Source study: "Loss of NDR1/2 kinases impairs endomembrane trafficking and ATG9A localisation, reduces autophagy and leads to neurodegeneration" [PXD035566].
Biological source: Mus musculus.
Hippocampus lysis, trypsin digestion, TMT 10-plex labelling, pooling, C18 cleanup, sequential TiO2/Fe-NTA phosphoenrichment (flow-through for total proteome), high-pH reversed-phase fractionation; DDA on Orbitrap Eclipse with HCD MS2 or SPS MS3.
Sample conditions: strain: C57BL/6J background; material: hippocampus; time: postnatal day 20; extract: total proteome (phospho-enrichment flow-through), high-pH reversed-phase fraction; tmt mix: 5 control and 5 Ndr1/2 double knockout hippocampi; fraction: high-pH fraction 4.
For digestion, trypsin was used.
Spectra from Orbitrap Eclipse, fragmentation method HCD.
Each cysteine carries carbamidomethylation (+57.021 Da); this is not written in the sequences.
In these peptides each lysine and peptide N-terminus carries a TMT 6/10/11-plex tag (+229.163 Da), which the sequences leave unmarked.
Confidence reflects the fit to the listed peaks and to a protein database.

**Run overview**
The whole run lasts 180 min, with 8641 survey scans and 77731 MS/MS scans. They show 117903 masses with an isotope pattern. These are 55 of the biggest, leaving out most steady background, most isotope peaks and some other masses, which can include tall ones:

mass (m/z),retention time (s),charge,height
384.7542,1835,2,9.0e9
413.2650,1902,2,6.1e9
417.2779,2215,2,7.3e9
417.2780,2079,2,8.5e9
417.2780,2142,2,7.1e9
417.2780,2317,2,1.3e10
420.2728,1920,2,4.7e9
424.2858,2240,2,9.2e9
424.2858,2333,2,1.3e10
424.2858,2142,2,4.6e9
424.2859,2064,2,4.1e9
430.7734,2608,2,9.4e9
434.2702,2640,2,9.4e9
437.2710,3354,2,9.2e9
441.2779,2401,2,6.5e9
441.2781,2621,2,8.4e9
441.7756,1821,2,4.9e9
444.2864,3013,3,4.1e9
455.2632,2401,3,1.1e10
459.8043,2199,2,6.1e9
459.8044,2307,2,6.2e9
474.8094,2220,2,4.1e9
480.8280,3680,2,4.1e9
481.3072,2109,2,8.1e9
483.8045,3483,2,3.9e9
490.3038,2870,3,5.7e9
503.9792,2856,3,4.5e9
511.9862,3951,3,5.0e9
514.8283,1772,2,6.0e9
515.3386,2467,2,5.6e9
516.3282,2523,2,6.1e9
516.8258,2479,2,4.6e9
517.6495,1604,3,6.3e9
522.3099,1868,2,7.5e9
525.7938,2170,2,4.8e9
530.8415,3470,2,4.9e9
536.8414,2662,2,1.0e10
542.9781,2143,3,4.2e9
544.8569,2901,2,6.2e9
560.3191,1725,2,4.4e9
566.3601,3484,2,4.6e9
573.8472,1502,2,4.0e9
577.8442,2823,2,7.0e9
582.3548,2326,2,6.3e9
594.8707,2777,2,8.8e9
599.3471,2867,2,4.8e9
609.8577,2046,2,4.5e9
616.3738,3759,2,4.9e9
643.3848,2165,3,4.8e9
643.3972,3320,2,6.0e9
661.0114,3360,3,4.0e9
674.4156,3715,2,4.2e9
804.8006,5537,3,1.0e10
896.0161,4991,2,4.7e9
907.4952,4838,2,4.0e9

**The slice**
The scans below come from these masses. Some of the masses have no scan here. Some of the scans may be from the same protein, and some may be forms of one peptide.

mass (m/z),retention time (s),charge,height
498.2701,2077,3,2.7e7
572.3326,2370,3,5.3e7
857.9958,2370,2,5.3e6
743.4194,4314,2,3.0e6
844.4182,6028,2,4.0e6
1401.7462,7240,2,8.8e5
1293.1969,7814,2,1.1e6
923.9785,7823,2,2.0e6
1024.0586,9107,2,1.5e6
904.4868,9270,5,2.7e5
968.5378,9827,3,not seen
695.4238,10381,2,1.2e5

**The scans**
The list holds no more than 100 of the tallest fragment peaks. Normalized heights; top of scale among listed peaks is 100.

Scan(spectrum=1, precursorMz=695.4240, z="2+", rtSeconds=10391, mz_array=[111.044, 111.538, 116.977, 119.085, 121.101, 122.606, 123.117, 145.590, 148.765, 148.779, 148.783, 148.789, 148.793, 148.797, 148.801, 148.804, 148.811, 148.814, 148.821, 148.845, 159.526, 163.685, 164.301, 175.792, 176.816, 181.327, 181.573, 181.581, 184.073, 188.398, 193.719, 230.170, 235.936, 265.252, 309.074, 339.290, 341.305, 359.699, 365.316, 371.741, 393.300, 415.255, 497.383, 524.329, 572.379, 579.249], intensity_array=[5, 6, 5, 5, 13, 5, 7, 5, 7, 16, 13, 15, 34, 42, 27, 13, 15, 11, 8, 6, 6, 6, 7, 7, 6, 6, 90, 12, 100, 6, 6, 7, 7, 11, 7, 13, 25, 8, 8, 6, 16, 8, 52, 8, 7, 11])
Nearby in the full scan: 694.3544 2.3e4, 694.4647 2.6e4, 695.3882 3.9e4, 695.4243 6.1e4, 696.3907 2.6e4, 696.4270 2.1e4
Peak labels: -
Hits: unassigned

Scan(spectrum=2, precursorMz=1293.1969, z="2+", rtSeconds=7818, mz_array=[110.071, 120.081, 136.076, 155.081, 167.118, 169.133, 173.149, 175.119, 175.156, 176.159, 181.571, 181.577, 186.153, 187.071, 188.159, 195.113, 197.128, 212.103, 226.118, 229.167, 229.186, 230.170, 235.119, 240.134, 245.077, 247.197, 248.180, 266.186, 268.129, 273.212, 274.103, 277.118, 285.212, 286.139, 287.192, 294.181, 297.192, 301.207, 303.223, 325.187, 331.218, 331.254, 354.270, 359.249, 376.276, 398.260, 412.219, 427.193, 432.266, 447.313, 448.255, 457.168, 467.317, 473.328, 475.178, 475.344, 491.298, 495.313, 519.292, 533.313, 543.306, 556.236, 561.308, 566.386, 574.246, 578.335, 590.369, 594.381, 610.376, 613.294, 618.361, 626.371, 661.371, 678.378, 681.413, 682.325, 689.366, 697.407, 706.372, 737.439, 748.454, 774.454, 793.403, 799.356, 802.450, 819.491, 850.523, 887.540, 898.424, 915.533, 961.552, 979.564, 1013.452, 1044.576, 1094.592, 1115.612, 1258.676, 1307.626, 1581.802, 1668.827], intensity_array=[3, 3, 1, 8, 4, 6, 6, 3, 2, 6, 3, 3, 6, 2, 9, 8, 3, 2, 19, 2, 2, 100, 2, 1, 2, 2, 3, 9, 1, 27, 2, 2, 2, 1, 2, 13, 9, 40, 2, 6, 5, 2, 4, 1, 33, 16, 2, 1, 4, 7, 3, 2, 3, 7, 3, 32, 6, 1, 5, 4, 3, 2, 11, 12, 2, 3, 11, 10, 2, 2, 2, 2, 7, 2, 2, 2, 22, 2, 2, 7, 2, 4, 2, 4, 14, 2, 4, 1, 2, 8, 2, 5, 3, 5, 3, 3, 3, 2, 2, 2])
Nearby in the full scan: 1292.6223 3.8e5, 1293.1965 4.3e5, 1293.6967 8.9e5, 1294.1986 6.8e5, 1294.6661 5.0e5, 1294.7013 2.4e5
Peak labels: 120.081 = imm F; 226.118 = int(PGA); 230.170 = tag ion; 268.129 = int(GEV-H2O); 273.212 = a1+; 274.103 = int(SGE); 286.139 = int(GEV); 294.181 = int(PPV); 301.207 = b1+; 325.187 = int(VPGA); 359.249 = y1-NH3+; 376.276 = y1+; 398.260 = b2+; 412.219 = int(PGAVS); 448.255 = int(PPVPG); 467.317 = a3+; 475.344 = y2+; 495.313 = b3+; 519.292 = int(PPVPGA); 566.386 = a4+; 590.369 = y3+; 594.381 = b4+; 737.439 = y4+; 748.454 = b6+; 819.491 = b7+; 850.523 = y5+; 961.552 = y6-H2O+; 979.564 = y6+; 1094.592 = y7+
Hits:
1. APPVPGAVSGGSGEVDELFDVK, confident
Source protein: Coatomer subunit epsilon (Cope, O89079)

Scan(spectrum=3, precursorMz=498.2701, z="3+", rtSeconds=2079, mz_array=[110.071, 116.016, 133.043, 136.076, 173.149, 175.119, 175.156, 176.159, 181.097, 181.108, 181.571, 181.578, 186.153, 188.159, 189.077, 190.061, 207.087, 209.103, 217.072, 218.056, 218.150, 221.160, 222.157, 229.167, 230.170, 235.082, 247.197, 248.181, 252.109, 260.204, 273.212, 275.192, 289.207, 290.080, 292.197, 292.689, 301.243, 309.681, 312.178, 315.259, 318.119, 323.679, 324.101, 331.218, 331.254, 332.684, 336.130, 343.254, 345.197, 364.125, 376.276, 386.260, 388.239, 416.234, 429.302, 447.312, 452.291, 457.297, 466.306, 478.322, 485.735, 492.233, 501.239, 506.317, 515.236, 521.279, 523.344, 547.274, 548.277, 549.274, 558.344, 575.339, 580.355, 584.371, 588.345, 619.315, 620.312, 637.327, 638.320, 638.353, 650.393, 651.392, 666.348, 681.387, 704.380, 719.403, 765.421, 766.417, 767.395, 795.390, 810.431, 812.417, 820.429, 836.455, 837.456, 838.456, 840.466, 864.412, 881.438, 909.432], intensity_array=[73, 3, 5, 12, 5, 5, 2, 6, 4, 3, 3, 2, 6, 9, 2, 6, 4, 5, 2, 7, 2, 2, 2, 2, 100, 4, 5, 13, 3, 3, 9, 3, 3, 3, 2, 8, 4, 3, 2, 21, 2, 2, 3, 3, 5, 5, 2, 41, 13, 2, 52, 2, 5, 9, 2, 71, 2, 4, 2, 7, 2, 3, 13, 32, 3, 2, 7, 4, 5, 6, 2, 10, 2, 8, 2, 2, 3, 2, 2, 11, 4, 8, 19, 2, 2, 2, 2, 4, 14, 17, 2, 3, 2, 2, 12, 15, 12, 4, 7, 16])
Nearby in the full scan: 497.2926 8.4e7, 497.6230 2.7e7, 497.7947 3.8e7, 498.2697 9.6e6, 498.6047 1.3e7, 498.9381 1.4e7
Peak labels: 110.071 = imm H; 133.043 = imm C(cam); 136.076 = imm Y; 181.108 = int(HA-CO); 209.103 = int(HA); 230.170 = tag ion; 252.109 = int(NH); 290.080 = int(CE); 292.689 = y3++; 315.259 = a1+; 324.101 = int(YC); 343.254 = b1+; 376.276 = y1+; 429.302 = y2-H2O+; 447.312 = y2+; 478.322 = a2+; 485.735 = y6-NH3++; 506.317 = b2+; 515.236 = b6-NH3++; 584.371 = y3+; 638.353 = a3+; 666.348 = b3+; 681.387 = y4-NH3+; 767.395 = a4+; 795.390 = b4+; 810.431 = y5-NH3+; 881.438 = a5+; 909.432 = b5+
Hits:
1. LYCENHAK, confident
Source protein: PDZ and LIM domain protein 4 (Pdlim4, P70271)

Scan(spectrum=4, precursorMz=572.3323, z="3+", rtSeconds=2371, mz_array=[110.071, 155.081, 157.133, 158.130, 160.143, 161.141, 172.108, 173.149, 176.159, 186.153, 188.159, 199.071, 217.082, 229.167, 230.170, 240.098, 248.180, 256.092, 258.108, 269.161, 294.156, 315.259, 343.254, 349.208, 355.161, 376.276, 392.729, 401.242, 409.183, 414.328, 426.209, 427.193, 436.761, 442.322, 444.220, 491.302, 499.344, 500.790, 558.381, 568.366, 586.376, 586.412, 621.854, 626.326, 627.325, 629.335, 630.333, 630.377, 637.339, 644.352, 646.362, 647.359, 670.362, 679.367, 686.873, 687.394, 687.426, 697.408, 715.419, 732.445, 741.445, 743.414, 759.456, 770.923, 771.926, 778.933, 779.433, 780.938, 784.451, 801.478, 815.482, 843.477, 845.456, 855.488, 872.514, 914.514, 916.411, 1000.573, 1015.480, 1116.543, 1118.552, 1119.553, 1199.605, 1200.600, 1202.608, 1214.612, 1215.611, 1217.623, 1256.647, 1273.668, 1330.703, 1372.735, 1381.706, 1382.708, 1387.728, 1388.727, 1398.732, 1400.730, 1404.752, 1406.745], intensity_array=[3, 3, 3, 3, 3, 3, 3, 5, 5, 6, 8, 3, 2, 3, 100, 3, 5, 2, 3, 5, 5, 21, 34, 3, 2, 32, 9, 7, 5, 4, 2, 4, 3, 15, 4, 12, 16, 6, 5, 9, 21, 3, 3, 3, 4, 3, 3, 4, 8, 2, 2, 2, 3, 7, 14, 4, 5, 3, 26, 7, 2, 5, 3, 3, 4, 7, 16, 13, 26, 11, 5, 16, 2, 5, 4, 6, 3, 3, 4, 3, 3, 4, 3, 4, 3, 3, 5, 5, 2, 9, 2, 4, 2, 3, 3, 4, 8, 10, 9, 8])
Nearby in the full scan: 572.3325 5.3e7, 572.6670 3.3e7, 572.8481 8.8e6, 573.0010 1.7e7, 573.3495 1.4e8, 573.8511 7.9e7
Peak labels: 155.081 = int(PG); 199.071 = int(SE-H2O); 217.082 = int(SE); 230.170 = tag ion; 240.098 = int(EQ-H2O); 258.108 = int(EQ); 315.259 = a1+; 343.254 = b1+; 376.276 = y1+; 392.729 = y5-NH3++; 401.242 = y5++; 414.328 = a2+; 426.209 = int(PGRD); 436.761 = y6++; 442.322 = b2+; 491.302 = y2+; 499.344 = b3+; 500.790 = y7++; 558.381 = a4+; 568.366 = b4-H2O+; 586.376 = b4+; 630.377 = y3-NH3+; 637.339 = y10++; 670.362 = b11++; 686.873 = y11++; 687.394 = y4-NH3+; 687.426 = a5+; 697.408 = b5-H2O+; 715.419 = b5+; 784.451 = y5-NH3+; 801.478 = y5+; 815.482 = a6+; 843.477 = b6+; 855.488 = y6-NH3+; 872.514 = y6+; 914.514 = b7+; 1000.573 = y7+; 1256.647 = y10-NH3+; 1273.668 = y10+; 1372.735 = y11+
Hits:
1. LVGSEQAPGRDK, confident
Source protein: Rab-like protein 6 (Rabl6, Q5U3K5)

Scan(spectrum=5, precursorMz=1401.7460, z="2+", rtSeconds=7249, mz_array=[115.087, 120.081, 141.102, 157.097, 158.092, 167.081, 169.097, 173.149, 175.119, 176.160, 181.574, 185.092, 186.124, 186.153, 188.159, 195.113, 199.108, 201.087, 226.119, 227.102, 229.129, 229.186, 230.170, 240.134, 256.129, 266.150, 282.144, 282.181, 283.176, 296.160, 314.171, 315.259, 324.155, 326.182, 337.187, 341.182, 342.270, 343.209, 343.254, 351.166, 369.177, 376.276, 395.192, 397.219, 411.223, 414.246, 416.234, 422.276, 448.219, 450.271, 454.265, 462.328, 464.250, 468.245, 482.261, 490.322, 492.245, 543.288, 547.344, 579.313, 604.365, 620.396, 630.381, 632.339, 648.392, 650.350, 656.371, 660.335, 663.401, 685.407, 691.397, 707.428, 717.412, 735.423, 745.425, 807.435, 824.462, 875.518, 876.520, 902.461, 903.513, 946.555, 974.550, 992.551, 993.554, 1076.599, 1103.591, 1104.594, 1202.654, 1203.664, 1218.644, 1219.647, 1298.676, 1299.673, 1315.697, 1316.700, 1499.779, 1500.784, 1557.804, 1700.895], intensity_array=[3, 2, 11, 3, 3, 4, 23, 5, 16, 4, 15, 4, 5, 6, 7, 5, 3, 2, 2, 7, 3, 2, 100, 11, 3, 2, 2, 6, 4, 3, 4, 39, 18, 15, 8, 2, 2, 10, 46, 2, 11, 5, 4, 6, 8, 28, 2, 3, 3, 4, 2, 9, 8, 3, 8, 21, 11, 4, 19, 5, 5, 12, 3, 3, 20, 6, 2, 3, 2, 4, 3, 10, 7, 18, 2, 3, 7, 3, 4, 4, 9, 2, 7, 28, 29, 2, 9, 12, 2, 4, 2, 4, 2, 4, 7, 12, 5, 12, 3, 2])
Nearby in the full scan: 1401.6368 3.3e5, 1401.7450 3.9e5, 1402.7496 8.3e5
Peak labels: 120.081 = imm F; 141.102 = int(PA-CO); 157.097 = int(SP-CO); 158.092 = y1-NH3+; 167.081 = int(SP-H2O); 169.097 = int(PA); 175.119 = y1+; 185.092 = int(SP); 195.113 = int(PP); 199.108 = int(TP); 201.087 = int(AE); 227.102 = int(PE); 229.129 = y2-NH3+; 230.170 = tag ion; 240.134 = int(PAA); 256.129 = int(SPA); 266.150 = int(PAP); 282.144 = int(PSP); 282.181 = int(PAL); 296.160 = int(ALE-H2O); 314.171 = int(ALE); 315.259 = a1+; 324.155 = int(PPE); 326.182 = y3-NH3+; 337.187 = int(PAPA); 343.209 = y3+; 343.254 = b1+; 369.177 = int(PAAE); 395.192 = int(PEPA); 397.219 = y4-NH3+; 411.223 = int(PALE); 414.246 = y4+; 450.271 = int(PAPAL); 462.328 = a2+; 468.245 = int(PAAEV); 482.261 = int(PALEA); 490.322 = b2+; 492.245 = int(PPEPA); 543.288 = y5+; 547.344 = b3+; 579.313 = int(PAPALE); 620.396 = a4+; 630.381 = b4-H2O+; 648.392 = b4+; 656.371 = y6+; 707.428 = a5+; 717.412 = b5-H2O+; 735.423 = b5+; 807.435 = y8-NH3+; 824.462 = y8+; 875.518 = a7+; 903.513 = b7+; 946.555 = a8+; 974.550 = b8+; 992.551 = y10+; 993.554 = y10+ iso1; 1103.591 = b9+; 1104.594 = b9+ iso1; 1202.654 = b10+; 1218.644 = y12+; 1298.676 = y13-NH3+; 1315.697 = y13+; 1316.700 = y13+ iso1; 1499.779 = y15+
Hits:
1. LFGTSPAAEVTPSPPEPAPALEAPAR, confident
Source protein: Rab-like protein 6 (Rabl6, Q5U3K5)

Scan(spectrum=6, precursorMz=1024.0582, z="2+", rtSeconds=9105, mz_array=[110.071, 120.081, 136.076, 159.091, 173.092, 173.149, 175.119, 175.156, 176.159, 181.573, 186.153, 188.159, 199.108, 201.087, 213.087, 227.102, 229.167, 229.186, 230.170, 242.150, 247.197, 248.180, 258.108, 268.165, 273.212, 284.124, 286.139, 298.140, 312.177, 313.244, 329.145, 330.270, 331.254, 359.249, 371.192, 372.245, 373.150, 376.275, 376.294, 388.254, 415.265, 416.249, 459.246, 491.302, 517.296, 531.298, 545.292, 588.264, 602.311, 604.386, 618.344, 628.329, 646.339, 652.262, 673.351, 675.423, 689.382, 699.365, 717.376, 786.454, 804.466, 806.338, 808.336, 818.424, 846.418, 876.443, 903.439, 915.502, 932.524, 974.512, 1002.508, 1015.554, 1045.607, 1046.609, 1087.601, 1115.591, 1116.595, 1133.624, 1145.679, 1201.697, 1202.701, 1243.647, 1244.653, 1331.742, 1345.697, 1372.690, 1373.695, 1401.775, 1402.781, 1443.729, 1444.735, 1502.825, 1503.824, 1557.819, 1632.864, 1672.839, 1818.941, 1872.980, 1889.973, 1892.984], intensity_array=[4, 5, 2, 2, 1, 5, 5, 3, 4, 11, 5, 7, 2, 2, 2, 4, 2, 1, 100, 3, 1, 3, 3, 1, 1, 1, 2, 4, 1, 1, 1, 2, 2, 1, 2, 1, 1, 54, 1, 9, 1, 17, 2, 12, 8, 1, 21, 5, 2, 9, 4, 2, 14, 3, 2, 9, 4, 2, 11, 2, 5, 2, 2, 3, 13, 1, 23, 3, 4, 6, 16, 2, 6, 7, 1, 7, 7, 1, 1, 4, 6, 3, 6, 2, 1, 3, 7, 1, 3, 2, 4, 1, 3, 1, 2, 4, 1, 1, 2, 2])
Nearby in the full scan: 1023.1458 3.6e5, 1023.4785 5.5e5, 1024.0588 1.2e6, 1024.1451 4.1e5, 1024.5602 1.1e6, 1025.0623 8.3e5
Peak labels: 159.091 = imm W; 173.092 = int(TA); 201.087 = int(AE); 230.170 = tag ion; 242.150 = int(LQ); 258.108 = int(QE); 286.139 = int(EGV); 329.145 = int(QEA); 359.249 = y1-NH3+; 371.192 = int(LQE); 376.275 = y1+; 388.254 = a1+; 416.249 = b1+; 491.302 = y2+; 517.296 = a2+; 545.292 = b2+; 604.386 = y3+; 618.344 = a3+; 628.329 = b3-H2O+; 646.339 = b3+; 675.423 = y4+; 689.382 = a4+; 699.365 = b4-H2O+; 717.376 = b4+; 786.454 = y5-H2O+; 804.466 = y5+; 818.424 = a5+; 846.418 = b5+; 903.439 = b6+; 915.502 = y6-NH3+; 932.524 = y6+; 974.512 = a7+; 1002.508 = b7+; 1015.554 = p-NH3++; 1045.607 = y7+; 1046.609 = y7+ iso1; 1087.601 = a8+; 1115.591 = b8+; 1116.595 = b8+ iso1; 1201.697 = y9+; 1202.701 = y9+ iso1; 1243.647 = b9+; 1372.690 = b10+; 1401.775 = y11+; 1443.729 = b11+; 1502.825 = y12+
Hits:
1. WETAEGVLQEALDK, confident
Source protein: Coatomer subunit epsilon (Cope, O89079)

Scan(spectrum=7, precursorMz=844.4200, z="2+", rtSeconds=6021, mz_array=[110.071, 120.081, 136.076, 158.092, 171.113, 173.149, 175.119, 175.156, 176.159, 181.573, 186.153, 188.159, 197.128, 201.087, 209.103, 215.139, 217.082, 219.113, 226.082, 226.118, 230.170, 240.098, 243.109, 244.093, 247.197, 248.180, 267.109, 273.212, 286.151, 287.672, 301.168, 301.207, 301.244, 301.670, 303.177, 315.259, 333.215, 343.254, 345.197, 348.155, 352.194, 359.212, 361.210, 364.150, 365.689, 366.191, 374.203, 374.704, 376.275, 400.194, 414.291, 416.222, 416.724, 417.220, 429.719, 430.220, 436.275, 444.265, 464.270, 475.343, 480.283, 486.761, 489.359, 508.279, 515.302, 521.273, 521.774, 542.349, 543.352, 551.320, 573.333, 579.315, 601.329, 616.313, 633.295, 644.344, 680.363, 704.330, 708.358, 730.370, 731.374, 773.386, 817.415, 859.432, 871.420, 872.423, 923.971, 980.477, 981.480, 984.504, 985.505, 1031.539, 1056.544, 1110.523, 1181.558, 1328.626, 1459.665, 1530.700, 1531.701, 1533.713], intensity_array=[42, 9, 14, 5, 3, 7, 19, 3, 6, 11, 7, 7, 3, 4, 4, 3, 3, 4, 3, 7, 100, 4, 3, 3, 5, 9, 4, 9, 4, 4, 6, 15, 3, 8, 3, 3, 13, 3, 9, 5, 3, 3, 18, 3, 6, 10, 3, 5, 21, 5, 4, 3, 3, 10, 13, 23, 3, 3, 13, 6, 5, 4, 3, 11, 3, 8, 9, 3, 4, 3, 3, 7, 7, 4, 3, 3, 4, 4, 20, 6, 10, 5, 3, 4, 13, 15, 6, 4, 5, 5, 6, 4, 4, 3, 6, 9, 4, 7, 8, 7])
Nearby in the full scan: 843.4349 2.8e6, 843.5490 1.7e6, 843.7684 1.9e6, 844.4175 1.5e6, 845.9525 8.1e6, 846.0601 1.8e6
Peak labels: 120.081 = imm F; 136.076 = imm Y; 158.092 = y1-NH3+; 175.119 = y1+; 230.170 = tag ion; 286.151 = y2-NH3+; 303.177 = y2+; 333.215 = a1+; 348.155 = int(FAE); 361.210 = b1+; 364.150 = int(AEY); 400.194 = y3-NH3+; 417.220 = y3+; 480.283 = a2+; 508.279 = b2+; 551.320 = a3+; 579.315 = b3+; 633.295 = y5+; 680.363 = a4+; 704.330 = y6+; 708.358 = b4+; 817.415 = y7+; 871.420 = b5+; 872.423 = b5+ iso1; 980.477 = y8+; 984.504 = b6+; 985.505 = b6+ iso1
Hits:
1. MFAEYLASENQR, confident
Source protein: Coatomer subunit epsilon (Cope, O89079)

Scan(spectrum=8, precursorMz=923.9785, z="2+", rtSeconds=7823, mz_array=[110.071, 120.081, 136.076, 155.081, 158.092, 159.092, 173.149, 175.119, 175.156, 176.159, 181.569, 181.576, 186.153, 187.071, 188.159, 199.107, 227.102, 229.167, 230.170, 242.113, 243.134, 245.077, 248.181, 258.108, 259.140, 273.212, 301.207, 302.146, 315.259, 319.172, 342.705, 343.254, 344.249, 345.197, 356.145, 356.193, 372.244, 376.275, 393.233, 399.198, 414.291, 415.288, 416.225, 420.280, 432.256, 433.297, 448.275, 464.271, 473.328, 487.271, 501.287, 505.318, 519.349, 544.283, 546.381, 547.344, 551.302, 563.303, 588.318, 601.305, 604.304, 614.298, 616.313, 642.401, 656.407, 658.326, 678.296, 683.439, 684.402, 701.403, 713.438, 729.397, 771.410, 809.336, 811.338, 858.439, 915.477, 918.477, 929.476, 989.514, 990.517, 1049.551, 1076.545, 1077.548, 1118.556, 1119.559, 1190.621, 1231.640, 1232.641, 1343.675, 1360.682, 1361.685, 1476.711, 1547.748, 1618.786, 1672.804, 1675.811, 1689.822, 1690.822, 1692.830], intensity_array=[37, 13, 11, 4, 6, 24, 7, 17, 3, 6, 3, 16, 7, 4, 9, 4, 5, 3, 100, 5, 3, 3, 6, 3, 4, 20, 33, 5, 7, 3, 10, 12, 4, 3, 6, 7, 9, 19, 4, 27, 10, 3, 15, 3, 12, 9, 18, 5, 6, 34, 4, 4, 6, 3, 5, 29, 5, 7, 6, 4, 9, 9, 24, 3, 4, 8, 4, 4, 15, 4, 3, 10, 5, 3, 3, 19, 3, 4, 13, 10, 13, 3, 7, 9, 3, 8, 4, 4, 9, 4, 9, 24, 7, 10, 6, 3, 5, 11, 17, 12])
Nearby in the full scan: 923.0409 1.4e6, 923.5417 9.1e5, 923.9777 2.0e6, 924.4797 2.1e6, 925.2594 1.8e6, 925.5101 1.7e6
Peak labels: 120.081 = imm F; 158.092 = y1-NH3+; 175.119 = y1+; 230.170 = tag ion; 242.113 = int(PGS); 273.212 = a1+; 301.207 = b1+; 302.146 = y3-NH3+; 319.172 = y3+; 344.249 = a2+; 372.244 = b2+; 399.198 = y4-NH3+; 416.225 = y4+; 487.271 = b3+; 544.283 = y6+; 588.318 = a4+; 601.305 = y7+; 616.313 = b4+; 658.326 = y8+; 701.403 = a5+; 729.397 = b5+; 771.410 = y9+; 858.439 = b6+; 918.477 = y10+; 929.476 = b7+; 989.514 = y11+; 1076.545 = b8+; 1077.548 = b8+ iso1; 1118.556 = y12+; 1231.640 = y13+; 1360.682 = b12+
Hits:
1. AADELEAFLGGGAPGSR, confident
Source protein: Rab-like protein 6 (Rabl6, Q5U3K5)
Probably mixed in: M[Oxidation]GEDMHTIGFGIYEVPEELTGQTNIHLGK [z=4] - 376.275 = y1+; 433.297 = y2+; 546.381 = y3+; 678.296 = b4+; 683.439 = y4+; 809.336 = b5+

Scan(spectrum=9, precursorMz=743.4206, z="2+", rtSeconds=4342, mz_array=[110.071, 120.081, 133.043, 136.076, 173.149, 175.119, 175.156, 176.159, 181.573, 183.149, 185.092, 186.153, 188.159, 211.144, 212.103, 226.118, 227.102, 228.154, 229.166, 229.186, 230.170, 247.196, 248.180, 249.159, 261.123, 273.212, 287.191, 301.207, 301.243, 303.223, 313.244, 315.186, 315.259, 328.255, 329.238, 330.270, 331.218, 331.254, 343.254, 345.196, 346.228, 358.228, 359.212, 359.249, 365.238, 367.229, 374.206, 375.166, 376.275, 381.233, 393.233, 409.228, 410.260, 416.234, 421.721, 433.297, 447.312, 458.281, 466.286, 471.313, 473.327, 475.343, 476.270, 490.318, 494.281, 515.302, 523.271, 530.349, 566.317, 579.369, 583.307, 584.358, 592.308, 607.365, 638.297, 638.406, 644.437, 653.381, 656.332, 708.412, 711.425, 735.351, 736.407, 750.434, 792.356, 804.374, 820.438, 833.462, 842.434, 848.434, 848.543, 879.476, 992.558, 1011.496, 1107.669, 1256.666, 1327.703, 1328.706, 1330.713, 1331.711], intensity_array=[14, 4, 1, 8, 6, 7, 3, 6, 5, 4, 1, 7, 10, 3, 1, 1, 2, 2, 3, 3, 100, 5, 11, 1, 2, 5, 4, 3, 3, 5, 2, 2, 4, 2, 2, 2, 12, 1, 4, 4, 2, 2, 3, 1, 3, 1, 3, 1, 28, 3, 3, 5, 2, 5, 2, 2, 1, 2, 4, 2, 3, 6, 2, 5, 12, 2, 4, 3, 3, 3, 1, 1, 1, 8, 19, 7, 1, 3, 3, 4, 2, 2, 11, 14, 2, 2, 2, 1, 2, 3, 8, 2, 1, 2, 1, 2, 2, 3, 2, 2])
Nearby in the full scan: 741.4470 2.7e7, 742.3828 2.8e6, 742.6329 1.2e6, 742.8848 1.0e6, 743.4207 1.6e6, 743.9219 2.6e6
Peak labels: 136.076 = imm Y; 230.170 = tag ion; 303.223 = a1+; 331.218 = b1+; 359.249 = y1-NH3+; 375.166 = int(PYN); 376.275 = y1+; 466.286 = a2+; 476.270 = b2-H2O+; 490.318 = y2+; 494.281 = b2+; 579.369 = a3+; 607.365 = b3+; 653.381 = y3+; 708.412 = a4+; 736.407 = b4+; 750.434 = y4+; 833.462 = b5+; 879.476 = y5+; 992.558 = y6+
Hits:
1. TYLEPYNK, confident
Source protein: Nephrocystin-1 (Nphp1, Q9QY53)

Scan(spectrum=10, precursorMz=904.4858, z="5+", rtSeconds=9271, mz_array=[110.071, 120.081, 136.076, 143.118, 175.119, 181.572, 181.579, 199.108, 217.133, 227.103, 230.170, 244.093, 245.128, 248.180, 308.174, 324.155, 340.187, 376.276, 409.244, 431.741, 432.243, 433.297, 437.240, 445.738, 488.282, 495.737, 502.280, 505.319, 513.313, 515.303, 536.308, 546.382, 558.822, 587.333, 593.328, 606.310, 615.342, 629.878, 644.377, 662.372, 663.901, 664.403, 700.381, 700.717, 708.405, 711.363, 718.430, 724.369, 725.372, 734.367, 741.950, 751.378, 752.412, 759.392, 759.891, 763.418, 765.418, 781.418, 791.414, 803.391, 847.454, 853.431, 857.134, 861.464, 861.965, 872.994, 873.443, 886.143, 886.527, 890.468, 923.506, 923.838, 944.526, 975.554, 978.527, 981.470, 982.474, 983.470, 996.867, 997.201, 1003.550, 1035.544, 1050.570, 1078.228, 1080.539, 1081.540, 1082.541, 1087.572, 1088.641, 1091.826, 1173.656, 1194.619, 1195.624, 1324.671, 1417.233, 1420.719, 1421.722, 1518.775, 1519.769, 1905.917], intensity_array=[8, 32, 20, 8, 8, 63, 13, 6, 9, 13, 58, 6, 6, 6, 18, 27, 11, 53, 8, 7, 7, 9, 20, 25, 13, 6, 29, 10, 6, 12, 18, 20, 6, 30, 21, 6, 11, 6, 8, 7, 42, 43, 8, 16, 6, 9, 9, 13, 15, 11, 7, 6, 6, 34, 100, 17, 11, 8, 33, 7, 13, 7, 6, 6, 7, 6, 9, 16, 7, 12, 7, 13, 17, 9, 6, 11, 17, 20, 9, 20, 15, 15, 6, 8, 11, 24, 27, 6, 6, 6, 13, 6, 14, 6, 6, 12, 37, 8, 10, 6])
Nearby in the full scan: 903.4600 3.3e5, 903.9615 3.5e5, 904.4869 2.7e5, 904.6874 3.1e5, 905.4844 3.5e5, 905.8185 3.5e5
Peak labels: -
Hits: unknown

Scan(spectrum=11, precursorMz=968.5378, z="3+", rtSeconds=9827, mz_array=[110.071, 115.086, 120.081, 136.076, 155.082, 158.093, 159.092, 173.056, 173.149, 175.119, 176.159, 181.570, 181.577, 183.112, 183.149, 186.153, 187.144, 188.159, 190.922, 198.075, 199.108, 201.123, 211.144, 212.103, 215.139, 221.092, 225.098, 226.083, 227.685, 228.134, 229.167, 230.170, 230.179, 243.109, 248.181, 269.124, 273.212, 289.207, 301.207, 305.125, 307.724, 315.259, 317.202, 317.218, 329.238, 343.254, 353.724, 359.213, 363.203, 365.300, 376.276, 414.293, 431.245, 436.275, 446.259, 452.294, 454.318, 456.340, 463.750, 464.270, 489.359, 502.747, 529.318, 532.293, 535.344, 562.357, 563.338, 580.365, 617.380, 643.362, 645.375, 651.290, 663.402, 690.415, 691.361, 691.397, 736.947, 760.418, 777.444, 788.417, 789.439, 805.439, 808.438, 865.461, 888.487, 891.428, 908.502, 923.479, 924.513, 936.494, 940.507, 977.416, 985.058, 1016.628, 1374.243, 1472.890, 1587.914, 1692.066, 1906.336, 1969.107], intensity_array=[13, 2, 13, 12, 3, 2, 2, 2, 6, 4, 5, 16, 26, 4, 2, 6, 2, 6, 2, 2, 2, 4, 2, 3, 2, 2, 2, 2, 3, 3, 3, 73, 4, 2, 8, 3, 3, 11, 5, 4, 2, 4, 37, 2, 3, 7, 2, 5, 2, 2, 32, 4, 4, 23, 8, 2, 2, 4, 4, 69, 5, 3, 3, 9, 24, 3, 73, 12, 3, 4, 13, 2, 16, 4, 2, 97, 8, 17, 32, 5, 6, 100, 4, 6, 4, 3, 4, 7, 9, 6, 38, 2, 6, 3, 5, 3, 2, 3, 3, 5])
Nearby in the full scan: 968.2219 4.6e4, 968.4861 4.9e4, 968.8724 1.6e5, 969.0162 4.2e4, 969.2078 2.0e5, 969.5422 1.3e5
Peak labels: -
Hits: none found

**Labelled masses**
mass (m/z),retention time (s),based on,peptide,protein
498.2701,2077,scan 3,LYCENHAK,Pdlim4
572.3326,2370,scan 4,LVGSEQAPGRDK,Rabl6
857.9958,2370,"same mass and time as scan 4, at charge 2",LVGSEQAPGRDK,Rabl6
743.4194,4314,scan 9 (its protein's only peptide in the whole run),TYLEPYNK,Nphp1 (rests on one peptide)
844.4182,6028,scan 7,MFAEYLASENQR,Cope
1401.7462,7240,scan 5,LFGTSPAAEVTPSPPEPAPALEAPAR,Rabl6
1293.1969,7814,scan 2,APPVPGAVSGGSGEVDELFDVK,Cope
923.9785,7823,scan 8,AADELEAFLGGGAPGSR,Rabl6
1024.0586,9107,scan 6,WETAEGVLQEALDK,Cope
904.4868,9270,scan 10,unknown,-
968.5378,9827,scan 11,unknown,-
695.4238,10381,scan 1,unknown,-

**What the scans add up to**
- Scans 2, 6 and 7: 3 peptides of Coatomer subunit epsilon (Cope, O89079). These scans cover residues 2-23, 86-97 and 232-245 of its 308 residues.
- Scans 4, 5 and 8: 3 peptides of Rab-like protein 6 (Rabl6, Q5U3K5). These scans cover residues 8-19, 373-398 and 699-715 of its 725 residues.